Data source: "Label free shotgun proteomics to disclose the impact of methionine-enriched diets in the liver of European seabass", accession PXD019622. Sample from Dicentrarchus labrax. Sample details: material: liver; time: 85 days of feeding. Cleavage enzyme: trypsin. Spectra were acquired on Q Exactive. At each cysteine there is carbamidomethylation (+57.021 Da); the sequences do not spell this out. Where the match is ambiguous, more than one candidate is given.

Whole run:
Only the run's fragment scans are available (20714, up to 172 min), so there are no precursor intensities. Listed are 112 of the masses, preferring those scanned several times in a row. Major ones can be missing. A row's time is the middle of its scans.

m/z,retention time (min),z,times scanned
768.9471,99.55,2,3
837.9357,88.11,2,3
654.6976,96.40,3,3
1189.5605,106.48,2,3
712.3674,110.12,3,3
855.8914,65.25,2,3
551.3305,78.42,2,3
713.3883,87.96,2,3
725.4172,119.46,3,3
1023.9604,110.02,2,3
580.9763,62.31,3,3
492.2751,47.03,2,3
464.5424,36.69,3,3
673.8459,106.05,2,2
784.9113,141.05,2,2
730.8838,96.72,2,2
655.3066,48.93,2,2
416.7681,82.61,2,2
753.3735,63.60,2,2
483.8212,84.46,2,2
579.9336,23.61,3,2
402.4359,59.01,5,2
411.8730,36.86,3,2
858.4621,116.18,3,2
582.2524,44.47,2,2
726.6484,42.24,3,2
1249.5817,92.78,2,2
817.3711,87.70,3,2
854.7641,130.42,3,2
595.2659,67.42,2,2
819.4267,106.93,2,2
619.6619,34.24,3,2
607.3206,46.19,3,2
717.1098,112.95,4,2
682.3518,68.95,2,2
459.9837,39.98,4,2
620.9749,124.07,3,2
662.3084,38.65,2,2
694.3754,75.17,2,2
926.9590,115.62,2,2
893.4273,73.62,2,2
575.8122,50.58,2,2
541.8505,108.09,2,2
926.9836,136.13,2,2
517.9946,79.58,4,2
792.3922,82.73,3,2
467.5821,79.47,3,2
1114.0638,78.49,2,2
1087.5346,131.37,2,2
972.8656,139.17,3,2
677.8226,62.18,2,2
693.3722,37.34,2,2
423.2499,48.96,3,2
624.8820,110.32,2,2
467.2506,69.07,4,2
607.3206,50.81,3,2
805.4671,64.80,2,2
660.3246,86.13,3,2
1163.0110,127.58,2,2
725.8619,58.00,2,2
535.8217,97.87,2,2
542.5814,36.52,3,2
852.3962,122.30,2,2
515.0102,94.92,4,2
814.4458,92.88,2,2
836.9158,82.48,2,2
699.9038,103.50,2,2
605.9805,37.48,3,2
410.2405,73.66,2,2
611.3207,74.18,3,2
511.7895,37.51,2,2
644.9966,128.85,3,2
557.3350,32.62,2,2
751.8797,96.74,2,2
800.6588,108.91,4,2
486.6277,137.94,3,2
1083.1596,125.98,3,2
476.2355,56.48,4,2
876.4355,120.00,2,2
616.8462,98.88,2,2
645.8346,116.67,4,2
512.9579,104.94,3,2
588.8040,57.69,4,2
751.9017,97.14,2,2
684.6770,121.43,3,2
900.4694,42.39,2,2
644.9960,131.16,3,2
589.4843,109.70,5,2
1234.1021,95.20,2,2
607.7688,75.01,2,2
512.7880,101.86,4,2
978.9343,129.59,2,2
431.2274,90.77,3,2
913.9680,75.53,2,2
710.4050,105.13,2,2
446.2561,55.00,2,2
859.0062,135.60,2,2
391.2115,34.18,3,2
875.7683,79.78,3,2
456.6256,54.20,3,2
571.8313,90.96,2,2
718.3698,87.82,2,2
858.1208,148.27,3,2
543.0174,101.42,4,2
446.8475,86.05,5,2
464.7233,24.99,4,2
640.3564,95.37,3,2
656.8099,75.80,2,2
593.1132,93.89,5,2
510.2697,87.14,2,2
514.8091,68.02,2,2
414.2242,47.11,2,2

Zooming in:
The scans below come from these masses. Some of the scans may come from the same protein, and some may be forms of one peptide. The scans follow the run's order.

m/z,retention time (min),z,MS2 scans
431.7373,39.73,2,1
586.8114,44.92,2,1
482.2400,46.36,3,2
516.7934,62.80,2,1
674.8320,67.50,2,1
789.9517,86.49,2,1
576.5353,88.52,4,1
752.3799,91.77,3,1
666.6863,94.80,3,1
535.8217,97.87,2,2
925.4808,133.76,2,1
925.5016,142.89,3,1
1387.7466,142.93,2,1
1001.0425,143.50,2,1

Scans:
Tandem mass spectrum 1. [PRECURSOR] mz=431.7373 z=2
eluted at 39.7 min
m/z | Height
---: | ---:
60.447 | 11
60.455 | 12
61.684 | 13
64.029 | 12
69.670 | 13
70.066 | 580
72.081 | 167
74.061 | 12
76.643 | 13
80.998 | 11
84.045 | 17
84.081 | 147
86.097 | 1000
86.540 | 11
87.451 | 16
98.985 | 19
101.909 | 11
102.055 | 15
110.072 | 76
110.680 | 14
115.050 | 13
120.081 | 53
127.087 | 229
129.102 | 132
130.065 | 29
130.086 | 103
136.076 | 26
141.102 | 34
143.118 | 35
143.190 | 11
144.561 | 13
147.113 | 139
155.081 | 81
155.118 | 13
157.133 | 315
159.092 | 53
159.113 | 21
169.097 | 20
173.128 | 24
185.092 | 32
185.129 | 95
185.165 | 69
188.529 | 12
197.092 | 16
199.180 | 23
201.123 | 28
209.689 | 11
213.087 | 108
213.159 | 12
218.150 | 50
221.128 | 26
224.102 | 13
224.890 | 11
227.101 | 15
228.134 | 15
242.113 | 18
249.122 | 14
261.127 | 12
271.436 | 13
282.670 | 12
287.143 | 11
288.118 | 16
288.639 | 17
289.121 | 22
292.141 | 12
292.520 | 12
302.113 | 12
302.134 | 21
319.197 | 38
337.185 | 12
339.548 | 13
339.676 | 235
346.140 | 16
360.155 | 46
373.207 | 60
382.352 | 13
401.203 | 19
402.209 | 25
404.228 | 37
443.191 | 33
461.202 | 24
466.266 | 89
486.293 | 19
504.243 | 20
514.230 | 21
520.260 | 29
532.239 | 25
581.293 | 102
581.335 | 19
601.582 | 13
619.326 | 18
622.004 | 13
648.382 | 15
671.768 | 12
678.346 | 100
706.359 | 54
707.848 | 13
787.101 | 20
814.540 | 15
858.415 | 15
What each peak is: 147.11 is y1; 218.15 is y2; 319.20 is y3; 466.27 is y4; 581.29 is y5; 678.35 is y6; 339.68 is y6^2+; 185.13 is b2; 129.10 is y1-18; 130.09 is y1-17; 201.12 is y2-17; 157.13 is a2; 141.10 is internal-AP-28; 169.10 is internal-AP; 185.09 is internal-PD-28; 213.09 is internal-PD; 221.13 is internal-FT-28; 249.12 is internal-FT; 360.16 is internal-PDF; 461.20 is internal-PDFT; 532.24 is internal-PDFTA; 70.07 is immonium P; 74.06 is immonium T; 84.08 is immonium K-17; 86.10 is immonium L/I; 120.08 is immonium F
Match: LAPDFTAK
Estimated confidence: 0.99
Protein: thioredoxin-dependent peroxiredoxin (A0A8J9S2M9)

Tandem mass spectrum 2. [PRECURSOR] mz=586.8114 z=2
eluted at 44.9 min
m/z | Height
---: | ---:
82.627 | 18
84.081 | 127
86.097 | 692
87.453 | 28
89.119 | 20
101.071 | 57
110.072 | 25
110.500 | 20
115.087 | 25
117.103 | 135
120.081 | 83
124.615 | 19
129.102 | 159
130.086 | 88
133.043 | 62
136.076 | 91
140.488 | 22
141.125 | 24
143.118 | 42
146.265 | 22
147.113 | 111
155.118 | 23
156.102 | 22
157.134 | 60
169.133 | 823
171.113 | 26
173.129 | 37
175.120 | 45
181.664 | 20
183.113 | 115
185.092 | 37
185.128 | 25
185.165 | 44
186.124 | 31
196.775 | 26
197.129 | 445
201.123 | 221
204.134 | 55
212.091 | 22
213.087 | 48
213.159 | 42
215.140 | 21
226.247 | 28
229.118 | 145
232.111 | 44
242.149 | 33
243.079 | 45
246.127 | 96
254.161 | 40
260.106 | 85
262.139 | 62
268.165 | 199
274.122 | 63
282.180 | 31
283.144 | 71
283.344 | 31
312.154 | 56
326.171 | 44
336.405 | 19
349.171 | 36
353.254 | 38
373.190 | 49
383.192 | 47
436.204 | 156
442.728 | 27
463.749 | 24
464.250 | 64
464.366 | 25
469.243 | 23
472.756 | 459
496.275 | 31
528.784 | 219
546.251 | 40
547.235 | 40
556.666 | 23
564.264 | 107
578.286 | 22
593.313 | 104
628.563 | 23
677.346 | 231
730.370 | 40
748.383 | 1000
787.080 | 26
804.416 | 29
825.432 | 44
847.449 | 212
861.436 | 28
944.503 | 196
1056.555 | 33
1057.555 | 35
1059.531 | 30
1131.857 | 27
What each peak is: 147.11 is y1; 262.14 is y2; 349.17 is y3; 436.20 is y4; 564.26 is y5; 677.35 is y6; 748.38 is y7; 847.45 is y8; 944.50 is y9; 472.76 is y9^2+; 1059.53 is y10; 229.12 is b2; 326.17 is b3; 496.28 is b5; 129.10 is y1-18; 130.09 is y1-17; 546.25 is y5-18; 547.24 is y5-17; 274.12 is y5-17^2+; 730.37 is y7-18; 463.75 is y9-18^2+; 201.12 is a2; 143.12 is internal-VA-28; 157.13 is internal-AL-28; 169.13 is internal-PV-28; 171.11 is internal-VA; 185.09 is internal-DP-28; 185.13 is internal-AL; 197.13 is internal-PV; 213.09 is internal-DP; 242.15 is internal-LQ; 268.17 is internal-PVA; 312.15 is internal-DPV; 383.19 is internal-DPVA; 84.08 is immonium K-17; 86.10 is immonium L/I; 101.07 is immonium Q
Match: IDPVALQSSDK
Estimated confidence: 0.99
Protein: Phenazine biosynthesis like protein domain containing (LOC127351116, A0A8P4KPN2)

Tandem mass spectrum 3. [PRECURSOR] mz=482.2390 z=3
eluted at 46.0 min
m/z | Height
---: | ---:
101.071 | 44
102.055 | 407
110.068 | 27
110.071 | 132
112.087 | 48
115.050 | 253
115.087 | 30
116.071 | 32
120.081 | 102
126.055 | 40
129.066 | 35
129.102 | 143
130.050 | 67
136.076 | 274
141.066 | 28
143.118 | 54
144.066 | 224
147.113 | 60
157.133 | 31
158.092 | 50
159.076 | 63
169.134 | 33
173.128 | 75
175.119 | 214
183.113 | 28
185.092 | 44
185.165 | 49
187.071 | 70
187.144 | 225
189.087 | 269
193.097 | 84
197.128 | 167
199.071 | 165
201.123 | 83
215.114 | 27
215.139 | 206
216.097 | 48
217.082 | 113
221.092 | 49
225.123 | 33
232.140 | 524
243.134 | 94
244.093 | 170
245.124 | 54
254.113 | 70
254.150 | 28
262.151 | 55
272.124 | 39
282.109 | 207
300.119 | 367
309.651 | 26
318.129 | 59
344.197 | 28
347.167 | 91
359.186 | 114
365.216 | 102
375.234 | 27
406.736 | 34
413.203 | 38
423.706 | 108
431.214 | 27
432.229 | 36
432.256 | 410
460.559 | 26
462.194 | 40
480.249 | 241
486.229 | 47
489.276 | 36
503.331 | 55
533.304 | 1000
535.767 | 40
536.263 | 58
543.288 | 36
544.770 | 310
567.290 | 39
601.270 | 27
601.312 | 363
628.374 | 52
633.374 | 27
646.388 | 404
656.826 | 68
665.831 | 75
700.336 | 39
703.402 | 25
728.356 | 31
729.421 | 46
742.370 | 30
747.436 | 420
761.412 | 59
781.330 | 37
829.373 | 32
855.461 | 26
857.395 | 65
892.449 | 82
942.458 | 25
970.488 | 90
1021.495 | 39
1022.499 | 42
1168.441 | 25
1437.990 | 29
What each peak is: 175.12 is y1; 232.14 is y2; 347.17 is y3; 462.19 is y4; 309.65 is y5^2+; 359.19 is y6^2+; 423.71 is y7^2+; 480.25 is y8^2+; 544.77 is y9^2+; 601.31 is y10^2+; 665.83 is y11^2+; 115.05 is b2; 244.09 is b3; 158.09 is y1-17; 215.11 is y2-17; 601.27 is y5-17; 700.34 is y6-17; 829.37 is y7-17; 942.46 is y8-17; 535.77 is y9-18^2+; 656.83 is y11-18^2+; 216.10 is a3; 486.23 is internal-VRDD; 102.06 is immonium E; 112.09 is immonium R-17
Match: GGELELEVRDDGR
Estimated confidence: 0.99
Protein: Phenazine biosynthesis like protein domain containing (LOC127351116, A0A8P4KPN2)

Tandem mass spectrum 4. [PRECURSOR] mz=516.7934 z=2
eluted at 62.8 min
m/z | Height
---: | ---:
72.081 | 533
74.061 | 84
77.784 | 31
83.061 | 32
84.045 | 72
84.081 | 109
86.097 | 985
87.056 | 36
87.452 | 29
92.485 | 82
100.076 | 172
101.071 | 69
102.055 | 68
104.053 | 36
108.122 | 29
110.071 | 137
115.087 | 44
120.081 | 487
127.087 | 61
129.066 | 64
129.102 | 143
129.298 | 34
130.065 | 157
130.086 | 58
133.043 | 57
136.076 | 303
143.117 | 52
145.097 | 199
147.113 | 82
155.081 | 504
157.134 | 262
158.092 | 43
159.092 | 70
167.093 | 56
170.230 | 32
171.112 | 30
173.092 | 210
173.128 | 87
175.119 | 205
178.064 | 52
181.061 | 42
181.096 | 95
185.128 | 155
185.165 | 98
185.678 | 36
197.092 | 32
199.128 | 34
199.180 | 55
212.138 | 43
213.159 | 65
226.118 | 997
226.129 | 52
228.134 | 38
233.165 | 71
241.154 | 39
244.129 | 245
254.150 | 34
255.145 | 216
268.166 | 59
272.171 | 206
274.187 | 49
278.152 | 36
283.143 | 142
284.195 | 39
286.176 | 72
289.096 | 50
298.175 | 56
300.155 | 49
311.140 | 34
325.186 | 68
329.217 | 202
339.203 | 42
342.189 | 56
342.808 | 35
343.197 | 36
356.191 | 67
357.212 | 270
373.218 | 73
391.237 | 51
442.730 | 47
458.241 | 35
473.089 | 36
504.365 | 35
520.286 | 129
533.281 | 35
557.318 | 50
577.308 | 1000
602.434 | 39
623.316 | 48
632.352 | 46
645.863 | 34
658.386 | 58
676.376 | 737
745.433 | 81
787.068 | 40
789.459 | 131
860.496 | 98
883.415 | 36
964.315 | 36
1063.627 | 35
What each peak is: 175.12 is y1; 272.17 is y2; 373.22 is y3; 520.29 is y4; 577.31 is y5; 676.38 is y6; 789.46 is y7; 860.50 is y8; 173.09 is b2; 244.13 is b3; 357.21 is b4; 158.09 is y1-17; 255.15 is y2-17; 356.19 is y3-17; 155.08 is b2-18; 226.12 is b3-18; 339.20 is b4-18; 145.10 is a2; 329.22 is a4; 157.13 is internal-AL-28; 185.13 is internal-AL; 185.17 is internal-LV-28; 213.16 is internal-LV; 268.17 is internal-TAL-18; 284.20 is internal-ALV; 286.18 is internal-TAL; 72.08 is immonium V; 74.06 is immonium T; 86.10 is immonium L/I; 120.08 is immonium F
Match: ATALVGFTPR
Estimated confidence: 0.99
Protein: Formiminotransferase cyclodeaminase N-terminal like 1 (ftcdnl1, A0A8C4GWY9)

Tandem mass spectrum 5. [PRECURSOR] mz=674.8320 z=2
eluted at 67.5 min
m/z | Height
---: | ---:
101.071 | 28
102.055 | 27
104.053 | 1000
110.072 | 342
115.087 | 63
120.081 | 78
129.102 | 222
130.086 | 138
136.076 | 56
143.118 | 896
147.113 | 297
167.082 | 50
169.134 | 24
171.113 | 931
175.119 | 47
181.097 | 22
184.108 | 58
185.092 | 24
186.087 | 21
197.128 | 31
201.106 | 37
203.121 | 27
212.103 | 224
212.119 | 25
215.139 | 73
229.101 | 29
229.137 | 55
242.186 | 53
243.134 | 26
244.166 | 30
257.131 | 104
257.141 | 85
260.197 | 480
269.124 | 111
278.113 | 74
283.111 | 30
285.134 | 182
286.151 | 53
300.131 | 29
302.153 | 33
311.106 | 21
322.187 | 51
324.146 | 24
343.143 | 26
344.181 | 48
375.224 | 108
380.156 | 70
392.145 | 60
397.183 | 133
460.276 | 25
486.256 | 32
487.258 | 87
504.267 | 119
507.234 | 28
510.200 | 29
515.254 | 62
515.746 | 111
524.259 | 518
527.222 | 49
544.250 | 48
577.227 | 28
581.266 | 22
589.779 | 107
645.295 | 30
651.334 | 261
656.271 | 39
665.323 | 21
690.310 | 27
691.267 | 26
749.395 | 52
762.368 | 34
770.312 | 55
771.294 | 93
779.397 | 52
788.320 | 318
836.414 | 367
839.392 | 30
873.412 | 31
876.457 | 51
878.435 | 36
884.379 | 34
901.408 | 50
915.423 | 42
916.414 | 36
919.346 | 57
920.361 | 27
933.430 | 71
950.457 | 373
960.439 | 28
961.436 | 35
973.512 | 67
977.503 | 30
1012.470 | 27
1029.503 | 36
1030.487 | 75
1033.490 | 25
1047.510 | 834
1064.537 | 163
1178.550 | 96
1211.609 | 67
What each peak is: 147.11 is y1; 260.20 is y2; 375.22 is y3; 504.27 is y4; 651.33 is y5; 779.40 is y6; 836.41 is y7; 950.46 is y8; 1047.51 is y9; 524.26 is y9^2+; 1178.55 is y10; 589.78 is y10^2+; 171.11 is b2; 302.15 is b3; 129.10 is y1-18; 130.09 is y1-17; 242.19 is y2-18; 486.26 is y4-18; 762.37 is y6-17; 933.43 is y8-17; 1029.50 is y9-18; 1030.49 is y9-17; 515.25 is y9-18^2+; 515.75 is y9-17^2+; 581.27 is y10-17^2+; 143.12 is a2; 184.11 is internal-PN-28; 186.09 is internal-GQ; 201.11 is internal-MP-28; 212.10 is internal-PN; 229.10 is internal-MP; 269.12 is internal-PNG; 300.13 is internal-NGQ; 343.14 is internal-MPN; 392.15 is internal-FED; 397.18 is internal-PNGQ; 544.25 is internal-PNGQF; 101.07 is immonium Q; 102.06 is immonium E; 104.05 is immonium M; 120.08 is immonium F
Match: AVMPNGQFEDLK
Estimated confidence: 0.99
Protein: thioredoxin-dependent peroxiredoxin (A0A8J9S2M9)

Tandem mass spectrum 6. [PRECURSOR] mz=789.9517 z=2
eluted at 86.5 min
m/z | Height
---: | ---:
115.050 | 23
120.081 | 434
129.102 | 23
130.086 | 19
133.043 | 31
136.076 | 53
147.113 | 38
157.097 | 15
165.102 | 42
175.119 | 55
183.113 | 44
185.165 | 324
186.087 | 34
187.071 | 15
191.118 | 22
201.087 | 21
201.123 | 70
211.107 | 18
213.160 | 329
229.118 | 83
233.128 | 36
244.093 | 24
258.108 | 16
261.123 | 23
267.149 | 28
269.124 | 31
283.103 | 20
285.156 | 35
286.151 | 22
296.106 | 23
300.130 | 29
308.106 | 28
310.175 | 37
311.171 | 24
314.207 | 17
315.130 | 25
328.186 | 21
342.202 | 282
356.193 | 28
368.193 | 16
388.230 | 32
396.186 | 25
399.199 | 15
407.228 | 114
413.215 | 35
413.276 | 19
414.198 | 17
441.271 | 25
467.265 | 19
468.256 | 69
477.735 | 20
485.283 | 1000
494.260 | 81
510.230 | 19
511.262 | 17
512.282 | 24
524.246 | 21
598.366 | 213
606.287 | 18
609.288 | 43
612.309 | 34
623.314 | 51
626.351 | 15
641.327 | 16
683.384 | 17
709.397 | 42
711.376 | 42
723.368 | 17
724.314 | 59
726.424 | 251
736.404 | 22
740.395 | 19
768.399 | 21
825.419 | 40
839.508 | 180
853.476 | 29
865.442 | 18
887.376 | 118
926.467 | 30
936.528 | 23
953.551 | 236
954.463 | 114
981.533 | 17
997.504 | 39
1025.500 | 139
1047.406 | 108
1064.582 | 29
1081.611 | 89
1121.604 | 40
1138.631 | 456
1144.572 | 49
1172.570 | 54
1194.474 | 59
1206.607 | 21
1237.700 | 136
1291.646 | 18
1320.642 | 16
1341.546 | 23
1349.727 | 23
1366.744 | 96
What each peak is: 175.12 is y1; 388.23 is y4; 485.28 is y5; 598.37 is y6; 726.42 is y7; 839.51 is y8; 953.55 is y9; 1081.61 is y10; 1138.63 is y11; 1237.70 is y12; 1366.74 is y13; 213.16 is b2; 342.20 is b3; 441.27 is b4; 626.35 is b6; 740.40 is b7; 853.48 is b8; 981.53 is b9; 468.26 is y5-17; 709.40 is y7-17; 936.53 is y9-17; 1064.58 is y10-17; 1121.60 is y11-17; 1349.73 is y13-17; 723.37 is b7-17; 185.17 is a2; 314.21 is a3; 413.28 is a4; 115.05 is internal-GG; 129.10 is internal-VG-28; 157.10 is internal-VG; 186.09 is internal-GQ; 201.12 is internal-VE-28; 211.11 is internal-VE-18; 229.12 is internal-VE; 285.16 is internal-VGQ; 300.13 is internal-GQN; 311.17 is internal-PGGV; 328.19 is internal-VEV; 356.19 is internal-QNL; 399.20 is internal-VGQN; 413.22 is internal-GQNL; 414.20 is internal-EVGQ
Match: IVEVGQNLQIPGGVR
Estimated confidence: 0.99
Protein: Dihydropyrimidinase (A0A8C4F8V0)
Another precursor seems to contribute: ERPQTVGGEAFFCYDDSPYK (3+), giving 147.11 is y1; 286.15 is b2; 310.18 is y2; 407.23 is y3; 494.26 is y4; 511.26 is b4; 609.29 is y5; 612.31 is b5; 711.38 is b6; 724.31 is y6; 768.40 is b7; 825.42 is b8; 887.38 is y7; 954.46 is b9; 1025.50 is b10; 1047.41 is y8; 1172.57 is b11; 1194.47 is y9; 1341.55 is y10

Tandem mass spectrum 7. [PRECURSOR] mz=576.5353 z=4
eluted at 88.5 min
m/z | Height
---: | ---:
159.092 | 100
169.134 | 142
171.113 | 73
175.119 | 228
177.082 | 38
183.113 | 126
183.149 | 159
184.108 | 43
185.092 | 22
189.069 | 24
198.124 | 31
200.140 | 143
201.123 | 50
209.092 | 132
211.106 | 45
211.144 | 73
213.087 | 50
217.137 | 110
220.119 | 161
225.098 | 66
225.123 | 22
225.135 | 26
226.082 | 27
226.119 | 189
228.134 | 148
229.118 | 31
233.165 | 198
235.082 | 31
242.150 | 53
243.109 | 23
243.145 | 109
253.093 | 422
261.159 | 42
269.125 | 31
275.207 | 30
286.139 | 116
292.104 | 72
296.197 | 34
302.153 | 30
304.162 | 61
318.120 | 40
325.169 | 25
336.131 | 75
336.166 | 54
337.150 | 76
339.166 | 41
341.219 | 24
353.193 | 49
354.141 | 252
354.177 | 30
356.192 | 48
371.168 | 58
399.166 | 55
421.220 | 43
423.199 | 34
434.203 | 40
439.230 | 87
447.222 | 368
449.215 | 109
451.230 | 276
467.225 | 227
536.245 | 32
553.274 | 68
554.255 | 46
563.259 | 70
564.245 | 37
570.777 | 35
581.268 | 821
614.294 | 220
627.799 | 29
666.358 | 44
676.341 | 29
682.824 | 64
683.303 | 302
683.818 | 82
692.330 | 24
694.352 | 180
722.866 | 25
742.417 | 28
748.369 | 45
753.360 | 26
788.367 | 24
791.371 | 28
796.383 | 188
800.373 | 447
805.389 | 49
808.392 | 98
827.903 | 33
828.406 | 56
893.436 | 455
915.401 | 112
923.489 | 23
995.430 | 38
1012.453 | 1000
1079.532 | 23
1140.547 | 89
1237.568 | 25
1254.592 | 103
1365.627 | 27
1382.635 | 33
What each peak is: 175.12 is y1; 304.16 is y2; 451.23 is y3; 226.12 is y3^2+; 614.29 is y4; 800.37 is y5; 915.40 is y6; 1012.45 is y7; 1140.55 is y8; 570.78 is y8^2+; 1254.59 is y9; 627.80 is y9^2+; 748.37 is y11^2+; 805.39 is y12^2+; 253.09 is b2; 354.14 is b3; 467.23 is b4; 581.27 is b5; 694.35 is b6; 808.39 is b7; 434.20 is y3-17; 995.43 is y7-17; 1237.57 is y9-17; 1365.63 is y10-17; 682.82 is y10-18^2+; 796.38 is y12-18^2+; 235.08 is b2-18; 336.13 is b3-18; 449.22 is b4-18; 563.26 is b5-18; 564.25 is b5-17; 676.34 is b6-18; 339.17 is b6-17^2+; 791.37 is b7-17; 225.10 is a2; 439.23 is a4; 553.27 is a5; 666.36 is a6; 185.09 is internal-PD-28; 200.14 is internal-IN-28; 213.09 is internal-PD; 228.13 is internal-IN; 242.15 is internal-LQ; 243.11 is internal-QN; 243.15 is internal-NK; 341.22 is internal-INI; 356.19 is internal-NLQ; 399.17 is internal-PDW; 159.09 is immonium W
Match: HDTININLQNKPDWYFER
Estimated confidence: 0.75
Not ruled out: something unlisted (prob. 0.25)

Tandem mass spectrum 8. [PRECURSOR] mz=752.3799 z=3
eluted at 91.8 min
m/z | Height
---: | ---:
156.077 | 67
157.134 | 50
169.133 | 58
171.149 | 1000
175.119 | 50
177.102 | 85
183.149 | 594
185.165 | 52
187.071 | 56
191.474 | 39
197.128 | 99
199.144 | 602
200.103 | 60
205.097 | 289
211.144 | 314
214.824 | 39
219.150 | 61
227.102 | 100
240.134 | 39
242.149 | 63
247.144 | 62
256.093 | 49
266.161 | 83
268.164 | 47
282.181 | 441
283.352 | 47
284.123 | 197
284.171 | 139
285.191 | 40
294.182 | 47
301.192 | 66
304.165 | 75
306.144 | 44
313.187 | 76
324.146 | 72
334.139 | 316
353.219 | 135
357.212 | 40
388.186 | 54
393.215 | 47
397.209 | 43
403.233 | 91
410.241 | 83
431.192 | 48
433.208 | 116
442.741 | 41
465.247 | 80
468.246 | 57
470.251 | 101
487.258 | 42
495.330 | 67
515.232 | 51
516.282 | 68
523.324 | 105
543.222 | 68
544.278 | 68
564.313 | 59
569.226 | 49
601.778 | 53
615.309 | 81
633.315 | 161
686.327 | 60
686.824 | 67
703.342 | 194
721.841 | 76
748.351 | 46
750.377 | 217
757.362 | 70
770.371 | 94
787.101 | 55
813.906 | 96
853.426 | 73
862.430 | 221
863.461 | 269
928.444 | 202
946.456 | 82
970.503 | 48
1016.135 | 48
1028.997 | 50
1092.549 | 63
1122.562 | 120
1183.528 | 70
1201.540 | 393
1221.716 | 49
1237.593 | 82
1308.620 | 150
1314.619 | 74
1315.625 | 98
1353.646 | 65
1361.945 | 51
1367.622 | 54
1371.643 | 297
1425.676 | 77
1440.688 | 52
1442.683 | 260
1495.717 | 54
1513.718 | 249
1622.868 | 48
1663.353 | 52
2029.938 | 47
What each peak is: 284.17 is y2; 470.25 is y3; 633.32 is y4; 770.37 is y5; 928.44 is y7; 1201.54 is y10; 1314.62 is y11; 1371.64 is y12; 686.33 is y12^2+; 1442.68 is y13; 721.84 is y13^2+; 1513.72 is y14; 757.36 is y14^2+; 813.91 is y15^2+; 862.43 is y16^2+; 1029.00 is y19^2+; 199.14 is b2; 403.23 is b4; 266.16 is y2-18; 1183.53 is y10-18; 1495.72 is y14-18; 748.35 is y14-18^2+; 946.46 is y18-18^2+; 171.15 is a2; 177.10 is internal-FG-28; 183.15 is internal-PI-28; 187.07 is internal-GE; 200.10 is internal-AAG; 205.10 is internal-FG; 211.14 is internal-PI; 219.15 is internal-VF-28; 227.10 is internal-EP; 242.15 is internal-AGL; 247.14 is internal-VF; 282.18 is internal-PIA; 284.12 is internal-GEP; 304.17 is internal-VFG; 313.19 is internal-IAAG; 324.15 is internal-WH; 334.14 is internal-FGE; 353.22 is internal-PIAA; 397.21 is internal-GEPI; 410.24 is internal-PIAAG; 431.19 is internal-FGEP; 433.21 is internal-VFGE; 523.32 is internal-PIAAGL; 686.82 is y12^2+ 13C; 1315.63 is y11 13C
Match: VVFGEPIAAGLGTDGTHYWHK
Estimated confidence: 0.99
Protein: Dihydropyrimidinase (A0A8C4F8V0)

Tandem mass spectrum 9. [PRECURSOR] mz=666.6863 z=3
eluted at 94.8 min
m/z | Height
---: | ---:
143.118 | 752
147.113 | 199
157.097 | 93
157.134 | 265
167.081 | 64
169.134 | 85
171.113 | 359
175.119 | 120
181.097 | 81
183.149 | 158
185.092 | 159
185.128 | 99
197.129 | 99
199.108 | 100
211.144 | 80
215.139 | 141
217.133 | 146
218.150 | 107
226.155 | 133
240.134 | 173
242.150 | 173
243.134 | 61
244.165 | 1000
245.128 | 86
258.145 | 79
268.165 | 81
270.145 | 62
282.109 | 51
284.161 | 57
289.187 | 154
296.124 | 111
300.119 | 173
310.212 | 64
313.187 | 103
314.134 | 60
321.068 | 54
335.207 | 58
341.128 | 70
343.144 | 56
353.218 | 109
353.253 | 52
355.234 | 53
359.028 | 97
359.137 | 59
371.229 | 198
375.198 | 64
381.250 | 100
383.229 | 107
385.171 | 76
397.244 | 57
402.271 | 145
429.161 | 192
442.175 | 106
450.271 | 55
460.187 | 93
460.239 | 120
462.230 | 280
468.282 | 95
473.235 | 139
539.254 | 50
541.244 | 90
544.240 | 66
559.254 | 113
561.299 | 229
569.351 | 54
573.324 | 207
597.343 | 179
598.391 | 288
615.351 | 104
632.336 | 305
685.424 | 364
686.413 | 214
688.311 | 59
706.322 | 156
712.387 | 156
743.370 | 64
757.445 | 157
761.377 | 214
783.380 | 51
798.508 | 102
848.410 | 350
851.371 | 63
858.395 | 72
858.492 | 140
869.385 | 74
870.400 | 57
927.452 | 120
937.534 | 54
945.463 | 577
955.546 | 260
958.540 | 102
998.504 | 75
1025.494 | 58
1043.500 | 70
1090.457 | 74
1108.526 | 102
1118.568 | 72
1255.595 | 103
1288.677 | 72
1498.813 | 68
What each peak is: 147.11 is y1; 244.17 is y2; 460.24 is y4; 573.32 is y5; 686.41 is y6; 757.45 is y7; 858.49 is y8; 955.55 is y9; 258.15 is b2; 371.23 is b3; 468.28 is b4; 615.35 is b5; 1043.50 is b9; 226.16 is y2-18; 937.53 is y9-18; 240.13 is b2-18; 353.22 is b3-18; 450.27 is b4-18; 597.34 is b5-18; 1025.49 is b9-18; 270.15 is internal-PTA; 282.11 is internal-PSD-18; 296.12 is internal-TDP-18; 300.12 is internal-PSD; 314.13 is internal-TDP; 429.16 is internal-PSDE; 544.24 is internal-PFPSD
Match: EKLPFPSDEPTALITDPK
Estimated confidence: 0.99
Protein: Glutathione peroxidase (A0A8P4G275)
Another precursor seems to contribute: AIPTCTVFYPSEAVSAER (3+), giving 175.12 is y1; 185.13 is b2; 375.20 is y3; 383.23 is b4; 462.23 is y4; 561.30 is y5; 632.34 is y6; 761.38 is y7; 848.41 is y8; 945.46 is y9; 1108.53 is y10; 1255.60 is y11

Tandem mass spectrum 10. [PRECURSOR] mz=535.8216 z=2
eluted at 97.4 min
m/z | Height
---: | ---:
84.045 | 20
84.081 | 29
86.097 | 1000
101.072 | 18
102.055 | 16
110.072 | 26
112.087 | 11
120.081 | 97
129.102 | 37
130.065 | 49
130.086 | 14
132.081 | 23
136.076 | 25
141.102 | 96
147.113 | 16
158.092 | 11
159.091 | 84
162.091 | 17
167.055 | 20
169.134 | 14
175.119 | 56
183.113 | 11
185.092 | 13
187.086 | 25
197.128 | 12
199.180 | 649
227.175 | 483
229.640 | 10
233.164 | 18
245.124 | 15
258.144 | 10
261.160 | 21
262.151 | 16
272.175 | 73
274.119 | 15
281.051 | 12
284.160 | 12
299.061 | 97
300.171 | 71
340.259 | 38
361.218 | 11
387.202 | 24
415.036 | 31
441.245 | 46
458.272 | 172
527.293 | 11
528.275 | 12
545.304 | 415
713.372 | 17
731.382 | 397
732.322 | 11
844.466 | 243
What each peak is: 175.12 is y1; 262.15 is y2; 361.22 is y3; 458.27 is y4; 229.64 is y4^2+; 545.30 is y5; 731.38 is y6; 844.47 is y7; 227.18 is b2; 340.26 is b3; 158.09 is y1-17; 245.12 is y2-17; 441.25 is y4-17; 527.29 is y5-18; 528.28 is y5-17; 713.37 is y6-18; 199.18 is a2; 169.13 is internal-PV-28; 185.09 is internal-SP; 197.13 is internal-PV; 272.18 is internal-IW-28; 274.12 is internal-WS; 284.16 is internal-SPV; 300.17 is internal-IW; 387.20 is internal-IWS; 86.10 is immonium L/I; 112.09 is immonium R-17; 159.09 is immonium W
Match: LIIWSPVSR
Estimated confidence: 0.99
Protein: Glutathione peroxidase (A0A8P4G275)

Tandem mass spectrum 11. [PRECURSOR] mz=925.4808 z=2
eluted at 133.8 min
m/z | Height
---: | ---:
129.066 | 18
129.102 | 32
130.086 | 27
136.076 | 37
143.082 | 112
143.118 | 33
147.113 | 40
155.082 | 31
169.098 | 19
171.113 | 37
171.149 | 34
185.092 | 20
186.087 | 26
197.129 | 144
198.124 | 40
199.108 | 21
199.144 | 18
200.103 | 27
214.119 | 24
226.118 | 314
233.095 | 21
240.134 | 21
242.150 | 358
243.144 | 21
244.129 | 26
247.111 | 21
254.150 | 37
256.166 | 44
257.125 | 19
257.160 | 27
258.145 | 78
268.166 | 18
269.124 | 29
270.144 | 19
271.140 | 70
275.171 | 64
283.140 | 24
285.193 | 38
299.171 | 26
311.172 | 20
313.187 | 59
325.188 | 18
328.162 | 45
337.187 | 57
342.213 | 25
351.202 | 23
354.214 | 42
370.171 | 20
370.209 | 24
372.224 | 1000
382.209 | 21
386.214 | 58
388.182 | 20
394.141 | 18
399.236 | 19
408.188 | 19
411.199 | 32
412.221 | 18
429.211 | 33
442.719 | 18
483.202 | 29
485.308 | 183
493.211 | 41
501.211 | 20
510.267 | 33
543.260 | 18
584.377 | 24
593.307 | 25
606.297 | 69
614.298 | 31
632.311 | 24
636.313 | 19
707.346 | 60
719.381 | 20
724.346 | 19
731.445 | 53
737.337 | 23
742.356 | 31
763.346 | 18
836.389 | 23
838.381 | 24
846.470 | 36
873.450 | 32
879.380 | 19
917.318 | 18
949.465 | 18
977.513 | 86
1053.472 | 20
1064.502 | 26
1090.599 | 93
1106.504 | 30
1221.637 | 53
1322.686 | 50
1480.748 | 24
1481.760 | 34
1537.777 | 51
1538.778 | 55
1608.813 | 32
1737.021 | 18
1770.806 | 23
What each peak is: 147.11 is y1; 275.17 is y2; 372.22 is y3; 485.31 is y4; 584.38 is y5; 731.45 is y6; 846.47 is y7; 977.51 is y8; 1090.60 is y9; 1221.64 is y10; 1322.69 is y11; 1480.75 is y13; 1537.78 is y14; 1608.81 is y15; 143.08 is b2; 242.15 is b3; 313.19 is b4; 370.21 is b5; 873.45 is b10; 129.10 is y1-18; 130.09 is y1-17; 257.16 is y2-18; 258.15 is y2-17; 354.21 is y3-18; 510.27 is b7-18; 742.36 is b9-18; 285.19 is a4; 342.21 is a5; 129.07 is internal-AG; 143.12 is internal-AV-28; 171.11 is internal-AV; 186.09 is internal-AGG; 198.12 is internal-PQ-28; 226.12 is internal-PQ; 233.10 is internal-TM; 299.17 is internal-AVAG; 394.14 is internal-MDF; 493.21 is internal-MDFV; 1481.76 is y13 13C; 1538.78 is y14 13C
Match: AAVAGGTTMIMDFVIPQK
Estimated confidence: 0.99
Protein: Dihydropyrimidinase (A0A8C4F8V0)

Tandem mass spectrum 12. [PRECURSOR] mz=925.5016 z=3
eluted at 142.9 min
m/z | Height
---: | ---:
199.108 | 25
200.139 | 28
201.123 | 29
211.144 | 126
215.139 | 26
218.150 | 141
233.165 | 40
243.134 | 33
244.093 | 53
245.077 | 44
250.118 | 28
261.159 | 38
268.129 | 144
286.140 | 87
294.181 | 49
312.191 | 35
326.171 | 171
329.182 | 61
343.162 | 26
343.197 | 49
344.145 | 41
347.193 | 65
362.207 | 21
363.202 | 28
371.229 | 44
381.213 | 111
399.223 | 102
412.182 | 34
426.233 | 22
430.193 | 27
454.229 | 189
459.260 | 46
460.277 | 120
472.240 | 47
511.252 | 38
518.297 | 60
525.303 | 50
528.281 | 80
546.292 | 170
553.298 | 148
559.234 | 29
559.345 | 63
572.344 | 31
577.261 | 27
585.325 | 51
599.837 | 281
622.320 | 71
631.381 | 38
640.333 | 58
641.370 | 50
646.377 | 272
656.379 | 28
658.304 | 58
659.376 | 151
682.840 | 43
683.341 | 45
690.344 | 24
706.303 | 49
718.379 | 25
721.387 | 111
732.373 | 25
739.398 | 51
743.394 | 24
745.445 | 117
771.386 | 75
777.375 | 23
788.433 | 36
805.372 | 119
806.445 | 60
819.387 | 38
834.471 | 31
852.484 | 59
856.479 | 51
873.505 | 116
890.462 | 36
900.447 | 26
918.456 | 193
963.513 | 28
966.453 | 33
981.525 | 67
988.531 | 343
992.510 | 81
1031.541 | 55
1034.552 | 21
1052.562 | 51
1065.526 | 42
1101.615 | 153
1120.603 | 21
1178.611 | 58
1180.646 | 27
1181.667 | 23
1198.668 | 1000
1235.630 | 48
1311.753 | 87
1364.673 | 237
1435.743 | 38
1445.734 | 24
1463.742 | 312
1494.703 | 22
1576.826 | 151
What each peak is: 218.15 is y2; 347.19 is y3; 460.28 is y4; 559.35 is y5; 646.38 is y6; 745.45 is y7; 873.51 is y8; 988.53 is y9; 1101.62 is y10; 1198.67 is y11; 599.84 is y11^2+; 1311.75 is y12; 656.38 is y12^2+; 286.14 is b3; 399.22 is b4; 546.29 is b5; 659.38 is b6; 806.45 is b7; 992.51 is b9; 1120.60 is b10; 1235.63 is b11; 1364.67 is b12; 682.84 is b12^2+; 1463.74 is b13; 732.37 is b13^2+; 1576.83 is b14; 200.14 is y2-18; 201.12 is y2-17; 329.18 is y3-18; 856.48 is y8-17; 268.13 is b3-18; 381.21 is b4-18; 528.28 is b5-18; 641.37 is b6-18; 788.43 is b7-18; 1445.73 is b13-18; 371.23 is a4; 518.30 is a5; 631.38 is a6; 1435.74 is a13; 199.11 is internal-PT; 211.14 is internal-IP; 215.14 is internal-TL; 233.17 is internal-LF-28; 243.13 is internal-LE; 244.09 is internal-DQ; 245.08 is internal-DE; 261.16 is internal-LF; 294.18 is internal-PTL-18; 312.19 is internal-PTL; 326.17 is internal-PLD; 343.16 is internal-DQV; 344.15 is internal-DEV; 362.21 is internal-TLF; 430.19 is internal-GEKD; 454.23 is internal-PLDQ; 459.26 is internal-PTLF; 472.24 is internal-KDEV; 553.30 is internal-PLDQV; 572.34 is internal-PTLFI; 640.33 is internal-PLDQVS; 683.34 is b12^2+ 13C
Match: SPTLFIFGEKDEVIPLDQVSVLEAK
Estimated confidence: 0.99
Protein: Carboxymethylenebutenolidase homolog (A0A8C4I0F4)

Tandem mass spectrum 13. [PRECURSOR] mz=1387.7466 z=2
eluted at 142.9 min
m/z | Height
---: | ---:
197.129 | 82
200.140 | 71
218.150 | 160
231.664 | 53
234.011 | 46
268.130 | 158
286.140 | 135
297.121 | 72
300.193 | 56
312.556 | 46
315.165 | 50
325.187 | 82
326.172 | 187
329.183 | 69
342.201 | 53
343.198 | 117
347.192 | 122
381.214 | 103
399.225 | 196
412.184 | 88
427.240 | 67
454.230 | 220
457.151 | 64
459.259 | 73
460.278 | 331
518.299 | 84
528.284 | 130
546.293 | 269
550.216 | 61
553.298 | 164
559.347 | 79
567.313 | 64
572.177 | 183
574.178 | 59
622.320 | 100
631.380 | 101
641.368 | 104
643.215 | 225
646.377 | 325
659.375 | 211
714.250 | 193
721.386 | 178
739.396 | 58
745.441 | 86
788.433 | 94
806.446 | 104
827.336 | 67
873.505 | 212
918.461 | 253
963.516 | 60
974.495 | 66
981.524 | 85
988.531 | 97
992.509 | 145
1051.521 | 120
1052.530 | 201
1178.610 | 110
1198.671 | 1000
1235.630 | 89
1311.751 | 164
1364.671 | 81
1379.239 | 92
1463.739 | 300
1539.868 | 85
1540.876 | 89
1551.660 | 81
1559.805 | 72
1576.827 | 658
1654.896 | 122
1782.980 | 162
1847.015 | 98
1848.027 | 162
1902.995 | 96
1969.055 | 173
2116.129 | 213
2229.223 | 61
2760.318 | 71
Same neutral mass as scan 12, in a different charge state and at about the same time. Shared peaks include scan 12's y4, y5, y6, y7, y8, y9, y11 and y12.
What each peak is: 218.15 is y2; 347.19 is y3; 460.28 is y4; 559.35 is y5; 646.38 is y6; 745.44 is y7; 873.51 is y8; 988.53 is y9; 1198.67 is y11; 1311.75 is y12; 1539.87 is y14; 1654.90 is y15; 1782.98 is y16; 1969.06 is y18; 2116.13 is y19; 2229.22 is y20; 286.14 is b3; 399.23 is b4; 546.29 is b5; 659.38 is b6; 806.45 is b7; 992.51 is b9; 1235.63 is b11; 1364.67 is b12; 1463.74 is b13; 1576.83 is b14; 200.14 is y2-18; 329.18 is y3-18; 268.13 is b3-18; 381.21 is b4-18; 528.28 is b5-18; 641.37 is b6-18; 788.43 is b7-18; 974.50 is b9-18; 1559.81 is b14-17; 518.30 is a5; 631.38 is a6; 1379.24 is precursor-17^2+; 300.19 is internal-SVL; 315.17 is internal-GEK; 326.17 is internal-PLD; 342.20 is internal-EVI; 454.23 is internal-PLDQ; 459.26 is internal-PTLF; 553.30 is internal-PLDQV; 1540.88 is y14 13C
Match: SPTLFIFGEKDEVIPLDQVSVLEAK
Estimated confidence: 0.99
Protein: Carboxymethylenebutenolidase homolog (A0A8C4I0F4)

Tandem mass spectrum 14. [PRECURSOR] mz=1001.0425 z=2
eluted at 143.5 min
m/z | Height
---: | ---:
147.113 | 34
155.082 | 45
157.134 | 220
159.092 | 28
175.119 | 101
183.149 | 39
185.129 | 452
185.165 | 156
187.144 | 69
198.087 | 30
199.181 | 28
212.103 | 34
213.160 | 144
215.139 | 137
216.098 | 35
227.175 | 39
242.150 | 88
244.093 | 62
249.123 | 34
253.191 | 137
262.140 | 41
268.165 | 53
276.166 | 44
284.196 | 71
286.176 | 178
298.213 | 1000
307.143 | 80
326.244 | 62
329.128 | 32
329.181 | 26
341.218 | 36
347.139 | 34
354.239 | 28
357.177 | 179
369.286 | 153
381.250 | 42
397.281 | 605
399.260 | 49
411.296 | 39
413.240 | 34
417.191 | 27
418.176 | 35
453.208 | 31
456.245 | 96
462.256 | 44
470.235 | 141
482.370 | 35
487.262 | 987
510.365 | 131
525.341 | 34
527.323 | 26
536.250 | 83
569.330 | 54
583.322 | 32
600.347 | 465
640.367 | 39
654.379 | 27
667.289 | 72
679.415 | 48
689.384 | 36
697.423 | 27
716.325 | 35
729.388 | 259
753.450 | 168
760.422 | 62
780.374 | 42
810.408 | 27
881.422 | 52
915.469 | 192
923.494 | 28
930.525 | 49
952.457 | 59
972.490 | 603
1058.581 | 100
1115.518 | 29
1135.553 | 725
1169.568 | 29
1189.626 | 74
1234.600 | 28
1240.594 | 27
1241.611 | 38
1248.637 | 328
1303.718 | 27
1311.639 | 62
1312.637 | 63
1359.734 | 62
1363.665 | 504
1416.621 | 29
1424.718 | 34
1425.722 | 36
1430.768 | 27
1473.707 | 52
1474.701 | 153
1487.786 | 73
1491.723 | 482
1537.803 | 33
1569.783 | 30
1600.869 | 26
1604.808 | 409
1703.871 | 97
What each peak is: 175.12 is y1; 276.17 is y2; 487.26 is y4; 600.35 is y5; 729.39 is y6; 915.47 is y7; 972.49 is y8; 1135.55 is y9; 1248.64 is y10; 1363.67 is y11; 1491.72 is y12; 1604.81 is y13; 1703.87 is y14; 185.13 is b2; 298.21 is b3; 397.28 is b4; 510.37 is b5; 753.45 is b7; 470.24 is y4-17; 583.32 is y5-17; 1473.71 is y12-18; 1474.70 is y12-17; 157.13 is a2; 369.29 is a4; 482.37 is a5; 185.17 is internal-IV-28; 198.09 is internal-NT-18; 199.18 is internal-II-28; 212.10 is internal-PN; 213.16 is internal-IV; 216.10 is internal-NT; 227.18 is internal-II; 242.15 is internal-IQ; 244.09 is internal-QD; 326.24 is internal-IIV; 341.22 is internal-VIQ; 357.18 is internal-IQD; 456.25 is internal-VIQD; 159.09 is immonium W
Match: AIIVIQDIYGWELPNTR
Estimated confidence: 0.99
Protein: Carboxymethylenebutenolidase homolog (A0A8C4I0F4)

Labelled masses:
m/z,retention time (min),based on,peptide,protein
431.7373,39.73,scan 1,LAPDFTAK,thioredoxin-dependent peroxiredoxin (A0A8J9S2M9)
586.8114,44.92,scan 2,IDPVALQSSDK,Phenazine biosynthesis like protein domain containing (A0A8P4KPN2)
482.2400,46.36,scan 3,GGELELEVRDDGR,Phenazine biosynthesis like protein domain containing (A0A8P4KPN2)
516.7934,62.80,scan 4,ATALVGFTPR,ftcdnl1
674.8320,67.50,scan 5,AVMPNGQFEDLK,thioredoxin-dependent peroxiredoxin (A0A8J9S2M9)
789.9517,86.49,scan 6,IVEVGQNLQIPGGVR,Dihydropyrimidinase (A0A8C4F8V0)
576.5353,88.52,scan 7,HDTININLQNKPDWYFER (uncertain),-
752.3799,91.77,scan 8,VVFGEPIAAGLGTDGTHYWHK,Dihydropyrimidinase (A0A8C4F8V0)
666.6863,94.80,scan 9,EKLPFPSDEPTALITDPK,Glutathione peroxidase (A0A8P4G275)
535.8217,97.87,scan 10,LIIWSPVSR,Glutathione peroxidase (A0A8P4G275)
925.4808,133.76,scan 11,AAVAGGTTMIMDFVIPQK,Dihydropyrimidinase (A0A8C4F8V0)
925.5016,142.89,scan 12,SPTLFIFGEKDEVIPLDQVSVLEAK,Carboxymethylenebutenolidase homolog (A0A8C4I0F4)
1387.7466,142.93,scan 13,SPTLFIFGEKDEVIPLDQVSVLEAK,Carboxymethylenebutenolidase homolog (A0A8C4I0F4)
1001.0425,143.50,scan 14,AIIVIQDIYGWELPNTR,Carboxymethylenebutenolidase homolog (A0A8C4I0F4)

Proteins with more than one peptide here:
- Scans 1 and 5: 2 peptides of thioredoxin-dependent peroxiredoxin (A0A8J9S2M9). These scans cover residues 11-30 of its 198 residues.
- Scans 2 and 3: 2 peptides of Phenazine biosynthesis like protein domain containing (LOC127351116, A0A8P4KPN2). These scans cover residues 183-193 and 262-274 of its 291 residues.
- Scans 6, 8 and 11: 3 peptides of Dihydropyrimidinase (A0A8C4F8V0). These scans cover residues 32-46, 85-102 and 263-283 of its 528 residues.
- Scans 9 and 10: 2 peptides of Glutathione peroxidase (A0A8P4G275). These scans cover residues 73-99 of its 142 residues.
- Scans 12, 13 and 14: 2 peptides of Carboxymethylenebutenolidase homolog (A0A8C4I0F4). These scans cover residues 44-60 and 169-193 of its 299 residues.